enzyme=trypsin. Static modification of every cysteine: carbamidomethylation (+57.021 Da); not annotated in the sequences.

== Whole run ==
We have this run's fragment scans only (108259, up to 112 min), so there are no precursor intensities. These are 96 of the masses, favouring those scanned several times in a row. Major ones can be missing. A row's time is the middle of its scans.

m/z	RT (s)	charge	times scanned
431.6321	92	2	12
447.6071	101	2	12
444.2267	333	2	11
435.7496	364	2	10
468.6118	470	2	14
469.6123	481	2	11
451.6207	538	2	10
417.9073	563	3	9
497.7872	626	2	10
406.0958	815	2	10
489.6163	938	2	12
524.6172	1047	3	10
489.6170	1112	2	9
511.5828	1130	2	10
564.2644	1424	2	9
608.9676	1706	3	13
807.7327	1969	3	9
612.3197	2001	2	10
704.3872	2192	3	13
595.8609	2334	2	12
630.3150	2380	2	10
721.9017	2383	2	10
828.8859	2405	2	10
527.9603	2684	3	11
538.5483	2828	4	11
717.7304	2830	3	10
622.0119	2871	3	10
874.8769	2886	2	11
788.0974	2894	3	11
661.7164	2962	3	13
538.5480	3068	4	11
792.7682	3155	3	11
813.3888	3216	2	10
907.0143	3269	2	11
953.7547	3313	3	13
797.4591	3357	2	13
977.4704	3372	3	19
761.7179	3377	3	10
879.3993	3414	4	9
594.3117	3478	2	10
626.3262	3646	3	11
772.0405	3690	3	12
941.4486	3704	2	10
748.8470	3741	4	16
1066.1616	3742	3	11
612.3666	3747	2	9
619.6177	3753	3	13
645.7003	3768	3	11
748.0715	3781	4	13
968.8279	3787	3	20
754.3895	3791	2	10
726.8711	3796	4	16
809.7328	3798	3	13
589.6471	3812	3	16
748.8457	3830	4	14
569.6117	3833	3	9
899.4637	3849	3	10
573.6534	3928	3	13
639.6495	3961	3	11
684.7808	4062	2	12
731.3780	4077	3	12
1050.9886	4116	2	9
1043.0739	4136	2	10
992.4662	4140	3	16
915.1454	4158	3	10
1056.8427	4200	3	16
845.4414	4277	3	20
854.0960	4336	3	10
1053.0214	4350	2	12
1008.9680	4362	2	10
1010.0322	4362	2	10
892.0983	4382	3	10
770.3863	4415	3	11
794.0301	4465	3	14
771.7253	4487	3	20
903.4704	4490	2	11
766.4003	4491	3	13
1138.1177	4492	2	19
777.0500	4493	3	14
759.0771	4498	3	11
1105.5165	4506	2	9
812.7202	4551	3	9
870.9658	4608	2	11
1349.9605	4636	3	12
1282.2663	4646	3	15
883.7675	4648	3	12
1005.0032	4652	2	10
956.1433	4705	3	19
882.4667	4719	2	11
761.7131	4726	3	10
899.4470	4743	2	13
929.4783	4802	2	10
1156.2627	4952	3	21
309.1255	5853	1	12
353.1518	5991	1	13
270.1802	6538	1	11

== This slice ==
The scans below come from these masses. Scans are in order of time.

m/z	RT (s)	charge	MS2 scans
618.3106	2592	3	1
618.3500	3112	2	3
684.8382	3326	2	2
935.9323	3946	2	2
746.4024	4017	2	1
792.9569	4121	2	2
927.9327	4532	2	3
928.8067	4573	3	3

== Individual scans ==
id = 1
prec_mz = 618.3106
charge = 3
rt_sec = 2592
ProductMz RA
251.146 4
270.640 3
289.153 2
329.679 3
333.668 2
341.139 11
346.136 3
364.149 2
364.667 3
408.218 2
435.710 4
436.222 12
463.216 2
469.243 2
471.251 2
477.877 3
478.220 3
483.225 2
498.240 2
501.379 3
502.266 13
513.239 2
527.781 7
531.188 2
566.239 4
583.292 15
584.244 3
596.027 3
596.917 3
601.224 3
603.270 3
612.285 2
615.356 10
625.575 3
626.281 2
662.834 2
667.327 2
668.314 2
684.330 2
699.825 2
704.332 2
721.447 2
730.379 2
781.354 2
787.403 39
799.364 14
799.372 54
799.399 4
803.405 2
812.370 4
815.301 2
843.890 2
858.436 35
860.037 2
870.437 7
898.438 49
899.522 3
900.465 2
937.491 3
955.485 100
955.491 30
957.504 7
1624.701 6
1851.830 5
Match: HIGQFTDVPAGDINVGGR - firm
Peak annotations: 799.372 is b7; 898.438 is b8; 787.403 is y8; 858.436 is y9; 955.491 is y10; 583.292 is b5; 502.266 is y5; 436.222 is b4; 615.356 is y6; 527.781 is y11(2+); 870.437 is a8; 251.146 is b2; 937.491 is y10-H2O; 346.136 is int FTD-H2O; 498.240 is b9(2+); 684.330 is b6; 469.243 is y10-H2O(2+); 781.354 is b7-H2O; 730.379 is y7; 463.216 is int FTDV; 667.327 is b6-NH3; 364.149 is int FTD; 333.668 is b6-H2O(2+)

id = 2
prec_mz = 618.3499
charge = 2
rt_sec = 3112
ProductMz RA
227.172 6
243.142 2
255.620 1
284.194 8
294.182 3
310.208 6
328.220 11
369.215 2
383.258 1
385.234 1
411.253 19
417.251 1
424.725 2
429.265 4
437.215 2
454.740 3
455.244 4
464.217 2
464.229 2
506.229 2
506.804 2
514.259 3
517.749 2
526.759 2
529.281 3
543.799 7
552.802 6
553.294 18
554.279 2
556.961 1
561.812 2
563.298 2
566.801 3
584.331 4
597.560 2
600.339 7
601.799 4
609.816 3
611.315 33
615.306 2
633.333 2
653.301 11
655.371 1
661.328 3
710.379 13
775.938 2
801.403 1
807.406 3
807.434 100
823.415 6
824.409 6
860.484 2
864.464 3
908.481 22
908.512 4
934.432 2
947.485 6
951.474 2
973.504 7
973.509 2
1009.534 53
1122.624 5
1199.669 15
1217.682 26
Match: ILTTPVGPYFK - firm
Peak annotations: 807.434 is y7; 1009.534 is y9; 611.315 is y5; 908.481 is y8; 411.253 is b4-H2O; 553.294 is y10-NH3(2+); 710.379 is y6; 328.220 is b3; 552.802 is y10-H2O(2+); 227.172 is b2; 310.208 is b3-H2O; 1122.624 is y10; 429.265 is b4; 661.328 is int PVGPYF; 454.740 is y8(2+); 514.259 is int PVGPY; 294.182 is y2; 561.812 is y10(2+)

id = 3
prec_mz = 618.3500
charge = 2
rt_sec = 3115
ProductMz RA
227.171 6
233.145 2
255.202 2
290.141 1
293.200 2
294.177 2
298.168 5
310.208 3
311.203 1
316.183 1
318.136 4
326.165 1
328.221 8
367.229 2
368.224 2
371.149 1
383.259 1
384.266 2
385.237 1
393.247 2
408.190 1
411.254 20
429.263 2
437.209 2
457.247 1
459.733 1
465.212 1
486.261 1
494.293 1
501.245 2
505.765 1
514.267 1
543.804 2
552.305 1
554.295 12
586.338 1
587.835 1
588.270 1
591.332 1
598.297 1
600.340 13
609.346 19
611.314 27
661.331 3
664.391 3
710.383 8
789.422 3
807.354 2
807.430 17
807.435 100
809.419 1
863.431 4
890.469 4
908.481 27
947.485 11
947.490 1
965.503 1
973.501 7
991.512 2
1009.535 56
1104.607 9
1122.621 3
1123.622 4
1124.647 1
The same precursor as scan 2 and at about the same time. Shared peaks include scan 2's b4, y2, y5, y6, y7, y8, y9 and y10.
Match: ILTTPVGPYFK - firm
Peak annotations: 807.435 is y7; 1009.535 is y9; 611.314 is y5; 908.481 is y8; 411.254 is b4-H2O; 609.346 is precursor-H2O(2+); 554.295 is y4; 1104.607 is y10-H2O; 710.383 is y6; 328.221 is b3; 227.171 is b2; 890.469 is y8-H2O; 1123.622 is y10 M+1; 1122.621 is y10; 661.331 is int PVGPYF; 310.208 is b3-H2O; 664.391 is b7-H2O; 991.512 is y9-H2O; 429.263 is b4; 294.177 is y2; 457.247 is y3; 408.190 is int PYF; 316.183 is int LTT; 465.212 is int GPYF

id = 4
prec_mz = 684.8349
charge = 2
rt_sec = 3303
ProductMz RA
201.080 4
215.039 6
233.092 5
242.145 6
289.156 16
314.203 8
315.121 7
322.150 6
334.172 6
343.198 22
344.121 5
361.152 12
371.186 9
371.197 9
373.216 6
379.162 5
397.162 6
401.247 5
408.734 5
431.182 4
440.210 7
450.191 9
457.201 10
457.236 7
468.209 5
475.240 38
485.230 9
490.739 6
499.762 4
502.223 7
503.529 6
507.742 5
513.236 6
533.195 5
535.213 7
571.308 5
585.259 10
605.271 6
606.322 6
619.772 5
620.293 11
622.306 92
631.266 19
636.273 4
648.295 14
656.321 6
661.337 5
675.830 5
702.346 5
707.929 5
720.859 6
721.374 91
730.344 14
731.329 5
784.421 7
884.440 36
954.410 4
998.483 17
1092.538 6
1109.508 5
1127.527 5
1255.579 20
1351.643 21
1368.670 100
Match: LGAENYVFWGGR - firm
Peak annotations: 1368.670 is precursor; 622.306 is y5; 721.374 is y6; 475.240 is y4; 884.440 is y7; 343.198 is a4; 1255.579 is y11; 631.266 is b6-NH3; 998.483 is y8; 289.156 is y3; 648.295 is b6; 730.344 is b7-NH3; 485.230 is b5; 371.197 is b4; 457.236 is a5; 605.271 is y5-NH3; 242.145 is b3; 1127.527 is y9; 675.830 is precursor-H2O(2+); 1109.508 is y9-H2O; 468.209 is b5-NH3; 619.772 is y11-NH3(2+)

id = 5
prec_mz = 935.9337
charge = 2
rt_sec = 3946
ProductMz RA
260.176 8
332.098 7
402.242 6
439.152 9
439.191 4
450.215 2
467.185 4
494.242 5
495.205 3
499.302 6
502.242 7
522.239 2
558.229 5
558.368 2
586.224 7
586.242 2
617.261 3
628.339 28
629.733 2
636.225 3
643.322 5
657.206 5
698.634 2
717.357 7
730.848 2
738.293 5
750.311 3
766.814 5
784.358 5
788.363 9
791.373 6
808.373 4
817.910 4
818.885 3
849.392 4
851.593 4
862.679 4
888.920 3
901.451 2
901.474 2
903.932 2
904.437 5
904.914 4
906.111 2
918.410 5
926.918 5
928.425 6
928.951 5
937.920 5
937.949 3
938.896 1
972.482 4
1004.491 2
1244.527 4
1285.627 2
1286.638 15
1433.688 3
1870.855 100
Match: YAGM[+15.9949]FPTWLCPEQVR - good
Peak annotations: 1870.855 is precursor; 628.339 is y5; 788.363 is y6; 402.242 is y3; 926.918 is precursor-H2O(2+); 643.322 is y10(2+); 818.885 is y13(2+); 586.242 is b5; 901.451 is y7; 903.932 is precursor-CH4SO(2+); 1285.627 is y10

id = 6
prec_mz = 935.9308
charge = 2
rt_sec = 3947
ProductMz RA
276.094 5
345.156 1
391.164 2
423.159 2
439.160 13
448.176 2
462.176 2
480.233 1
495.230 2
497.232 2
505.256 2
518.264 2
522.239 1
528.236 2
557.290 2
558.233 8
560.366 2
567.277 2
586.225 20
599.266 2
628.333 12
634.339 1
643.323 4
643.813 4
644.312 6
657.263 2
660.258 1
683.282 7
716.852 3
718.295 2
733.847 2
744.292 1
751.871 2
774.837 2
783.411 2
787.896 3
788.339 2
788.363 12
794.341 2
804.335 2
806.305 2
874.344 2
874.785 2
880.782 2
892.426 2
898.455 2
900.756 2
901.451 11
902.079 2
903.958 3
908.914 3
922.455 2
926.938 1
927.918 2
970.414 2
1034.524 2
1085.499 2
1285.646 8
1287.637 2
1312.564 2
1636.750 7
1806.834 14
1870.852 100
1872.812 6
Same precursor as scan 5 and at about the same time. Recurring here: that scan's y5, y6, y7, y10 and y10(2+).
Match: YAGM[+15.9949]FPTWLCPEQVR - firm
Peak annotations: 1870.852 is precursor; 586.225 is b5; 439.160 is b4; 628.333 is y5; 788.363 is y6; 901.451 is y7; 1285.646 is y10; 558.233 is a5; 683.282 is b6; 1636.750 is y13; 643.323 is y10(2+); 716.852 is y11(2+); 970.414 is b8; 926.938 is precursor-H2O(2+)

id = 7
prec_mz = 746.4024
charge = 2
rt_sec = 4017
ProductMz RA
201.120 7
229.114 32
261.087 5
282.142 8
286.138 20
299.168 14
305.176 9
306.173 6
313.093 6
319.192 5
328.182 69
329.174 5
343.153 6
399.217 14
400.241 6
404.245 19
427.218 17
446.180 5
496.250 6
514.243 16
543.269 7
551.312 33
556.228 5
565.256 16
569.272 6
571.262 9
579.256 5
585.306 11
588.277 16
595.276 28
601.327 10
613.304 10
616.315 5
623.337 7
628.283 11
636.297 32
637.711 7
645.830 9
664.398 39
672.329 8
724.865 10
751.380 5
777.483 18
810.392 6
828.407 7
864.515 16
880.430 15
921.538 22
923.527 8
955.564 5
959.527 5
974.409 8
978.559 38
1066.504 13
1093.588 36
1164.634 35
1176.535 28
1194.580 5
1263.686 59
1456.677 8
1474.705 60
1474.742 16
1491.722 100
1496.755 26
Match: DIVADGGSILFVGTK - firm
Peak annotations: 328.182 is b3; 1263.686 is y13; 664.398 is y6; 978.559 is y10; 1093.588 is y11; 1164.634 is y12; 551.312 is y5; 229.114 is b2; 921.538 is y9; 286.138 is int VAD; 404.245 is y4; 777.483 is y7; 864.515 is y8; 514.243 is b5; 399.217 is b4; 628.283 is b7; 571.262 is b6; 305.176 is y3; 543.269 is a6; 201.120 is a2; 623.337 is y13-H2O(2+); 828.407 is b9; 810.392 is b9-H2O; 496.250 is b5-H2O

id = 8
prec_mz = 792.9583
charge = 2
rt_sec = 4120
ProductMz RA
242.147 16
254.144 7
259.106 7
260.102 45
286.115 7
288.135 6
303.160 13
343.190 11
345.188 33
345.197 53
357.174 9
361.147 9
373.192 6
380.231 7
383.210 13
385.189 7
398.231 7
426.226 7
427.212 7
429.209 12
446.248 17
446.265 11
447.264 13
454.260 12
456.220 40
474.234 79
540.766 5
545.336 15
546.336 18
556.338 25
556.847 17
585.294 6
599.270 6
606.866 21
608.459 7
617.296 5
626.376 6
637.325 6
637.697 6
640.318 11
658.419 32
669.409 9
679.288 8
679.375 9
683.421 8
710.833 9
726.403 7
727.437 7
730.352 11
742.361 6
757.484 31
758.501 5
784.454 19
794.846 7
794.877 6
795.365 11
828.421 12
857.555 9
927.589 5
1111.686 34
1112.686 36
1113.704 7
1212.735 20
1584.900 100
Match: MAGLTPSAVVIVATVR - firm
Peak annotations: 1584.900 is precursor; 474.234 is b5; 260.102 is b3; 456.220 is b5-H2O; 1112.686 is y11 M+1; 1111.686 is y11; 658.419 is y6; 757.484 is y7; 556.338 is y11(2+); 606.866 is y12(2+); 1212.735 is y12; 784.454 is precursor-NH3(2+); 242.147 is int AGL; 545.336 is y5; 454.260 is int PSAVV; 828.421 is b9; 640.318 is b7-H2O; 446.265 is y4; 357.174 is int TPSA; 727.437 is y15(2+); 373.192 is b4; 927.589 is y9

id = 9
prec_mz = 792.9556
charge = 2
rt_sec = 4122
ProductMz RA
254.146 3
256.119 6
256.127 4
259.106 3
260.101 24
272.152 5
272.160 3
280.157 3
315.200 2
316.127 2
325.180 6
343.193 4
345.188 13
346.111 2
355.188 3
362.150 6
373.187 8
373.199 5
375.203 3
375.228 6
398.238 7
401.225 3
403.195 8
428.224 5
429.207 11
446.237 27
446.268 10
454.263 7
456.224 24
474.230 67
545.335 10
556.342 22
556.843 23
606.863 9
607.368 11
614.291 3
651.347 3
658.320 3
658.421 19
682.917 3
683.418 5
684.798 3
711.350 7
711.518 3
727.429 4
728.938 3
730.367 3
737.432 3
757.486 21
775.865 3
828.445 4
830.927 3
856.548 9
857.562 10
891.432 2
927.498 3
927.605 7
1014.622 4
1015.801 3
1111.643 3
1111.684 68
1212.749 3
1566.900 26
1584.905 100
Same precursor as scan 8 and at about the same time. The peaks in common include scan 8's y6, y7, y9, y11, y11(2+), y12, y12(2+) and y15(2+).
Match: MAGLTPSAVVIVATVR - firm
Peak annotations: 1584.905 is precursor; 1111.684 is y11; 474.230 is b5; 446.237 is a5; 456.224 is b5-H2O; 260.101 is b3; 556.843 is y11(2+) M+1; 556.342 is y11(2+); 757.486 is y7; 658.421 is y6; 607.368 is y12(2+) M+1; 545.335 is y5; 446.268 is y4; 606.863 is y12(2+); 856.548 is y8; 373.187 is b4; 454.263 is int PSAVV; 927.605 is y9; 711.350 is b8-H2O; 375.228 is y3; 683.418 is y14-NH3(2+); 256.127 is int PSA; 1014.622 is y10; 828.445 is b9; 727.429 is y15(2+); 343.193 is int AGLT; 658.320 is b7; 1212.749 is y12; 254.146 is int GLT-H2O; 927.498 is b10; 272.160 is int GLT; 682.917 is y14-H2O(2+)

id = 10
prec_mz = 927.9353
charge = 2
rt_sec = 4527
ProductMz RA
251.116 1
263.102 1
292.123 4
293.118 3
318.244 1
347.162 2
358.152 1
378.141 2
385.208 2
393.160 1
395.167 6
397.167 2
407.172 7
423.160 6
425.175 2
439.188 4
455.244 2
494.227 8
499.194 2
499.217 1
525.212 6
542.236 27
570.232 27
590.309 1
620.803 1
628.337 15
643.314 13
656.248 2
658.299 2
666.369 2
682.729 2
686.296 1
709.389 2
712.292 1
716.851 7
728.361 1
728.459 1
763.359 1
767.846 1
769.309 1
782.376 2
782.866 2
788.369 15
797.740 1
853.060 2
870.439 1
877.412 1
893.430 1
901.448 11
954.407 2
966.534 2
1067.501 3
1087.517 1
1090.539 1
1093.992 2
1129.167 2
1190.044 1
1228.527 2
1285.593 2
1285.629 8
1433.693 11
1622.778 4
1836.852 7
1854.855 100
Against scan 6, the neutral mass is about 15.99 Da lighter. Recurring here: scan 6's y5, y6, y7, y10, y10(2+) and y11(2+). Moved by the same mass: scan 6's b4 to 423.160, b5 to 570.232, b8 to 954.407.
Match: YAGMFPTWLCPEQVR - firm
Peak annotations: 1854.855 is precursor; 570.232 is b5; 542.236 is a5; 628.337 is y5; 788.369 is y6; 643.314 is y10(2+); 901.448 is y7; 1285.629 is y10; 407.172 is int AGMF; 716.851 is y11(2+); 423.160 is b4; 292.123 is b3; 1067.501 is b9; 954.407 is b8; 782.376 is y12(2+); 658.299 is int PTWLC; 1087.517 is y8

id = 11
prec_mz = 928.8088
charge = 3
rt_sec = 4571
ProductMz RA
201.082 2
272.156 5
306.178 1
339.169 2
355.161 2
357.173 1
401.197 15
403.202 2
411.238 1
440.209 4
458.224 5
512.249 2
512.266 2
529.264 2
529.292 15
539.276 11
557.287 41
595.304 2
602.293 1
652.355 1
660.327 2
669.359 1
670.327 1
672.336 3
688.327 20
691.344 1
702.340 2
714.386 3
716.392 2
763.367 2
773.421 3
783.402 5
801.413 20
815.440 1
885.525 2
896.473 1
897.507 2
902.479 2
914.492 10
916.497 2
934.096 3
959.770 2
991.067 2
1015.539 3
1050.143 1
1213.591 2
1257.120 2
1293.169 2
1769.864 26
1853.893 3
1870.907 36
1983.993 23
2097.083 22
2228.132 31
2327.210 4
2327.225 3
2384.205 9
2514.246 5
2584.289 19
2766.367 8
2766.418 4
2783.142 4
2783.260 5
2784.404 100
Match: SLAEGVMLLTPFSATATDEKSQNFVK - good
Peak annotations: 2784.404 is precursor; 557.287 is b6; 1870.907 is y17; 2228.132 is y20; 1769.864 is y16; 1983.993 is y18; 2097.083 is y19; 801.413 is b8; 688.327 is b7; 2584.289 is y24; 529.292 is a6; 401.197 is b4; 539.276 is b6-H2O; 914.492 is b9; 2384.205 is y22; 458.224 is b5; 272.156 is b3; 783.402 is b8-H2O; 2327.210 is y21; 440.209 is b5-H2O; 1015.539 is b10; 1853.893 is y17-NH3; 773.421 is a8; 763.367 is y14(2+); 1257.120 is y23(2+); 896.473 is b9-H2O; 357.173 is int AEGV; 670.327 is b7-H2O

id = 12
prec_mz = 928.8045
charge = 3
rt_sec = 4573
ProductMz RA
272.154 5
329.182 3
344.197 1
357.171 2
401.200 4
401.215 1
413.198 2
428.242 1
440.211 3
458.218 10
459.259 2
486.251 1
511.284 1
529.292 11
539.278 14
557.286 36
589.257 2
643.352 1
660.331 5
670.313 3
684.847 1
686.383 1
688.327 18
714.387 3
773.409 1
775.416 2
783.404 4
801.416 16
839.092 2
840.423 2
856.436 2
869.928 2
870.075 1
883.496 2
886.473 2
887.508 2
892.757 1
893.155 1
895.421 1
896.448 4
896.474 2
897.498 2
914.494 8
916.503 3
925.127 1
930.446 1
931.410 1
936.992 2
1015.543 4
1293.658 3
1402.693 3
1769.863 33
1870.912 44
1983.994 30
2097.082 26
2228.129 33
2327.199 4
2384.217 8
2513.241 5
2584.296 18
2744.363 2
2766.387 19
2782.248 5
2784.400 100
The same precursor as scan 11 and at about the same time. Recurring here: that scan's y16, y17, y18, y19, y20, y21, y22 and y24.
Match: SLAEGVMLLTPFSATATDEKSQNFVK - good
Peak annotations: 2784.400 is precursor; 1870.912 is y17; 557.286 is b6; 2228.129 is y20; 1769.863 is y16; 1983.994 is y18; 2097.082 is y19; 688.327 is b7; 2584.296 is y24; 801.416 is b8; 539.278 is b6-H2O; 529.292 is a6; 458.218 is b5; 914.494 is b9; 2384.217 is y22; 2513.241 is y23; 660.331 is a7; 783.404 is b8-H2O; 401.200 is b4; 1015.543 is b10; 2327.199 is y21; 670.313 is b7-H2O; 440.211 is b5-H2O; 896.474 is b9-H2O; 459.259 is int MLLT; 344.197 is int VML

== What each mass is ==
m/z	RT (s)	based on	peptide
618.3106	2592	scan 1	HIGQFTDVPAGDINVGGR
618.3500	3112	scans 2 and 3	ILTTPVGPYFK
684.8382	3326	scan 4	LGAENYVFWGGR
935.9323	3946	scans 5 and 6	YAGM[+15.9949]FPTWLCPEQVR
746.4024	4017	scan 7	DIVADGGSILFVGTK
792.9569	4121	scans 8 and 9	MAGLTPSAVVIVATVR
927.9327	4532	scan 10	YAGMFPTWLCPEQVR
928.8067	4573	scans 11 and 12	SLAEGVMLLTPFSATATDEKSQNFVK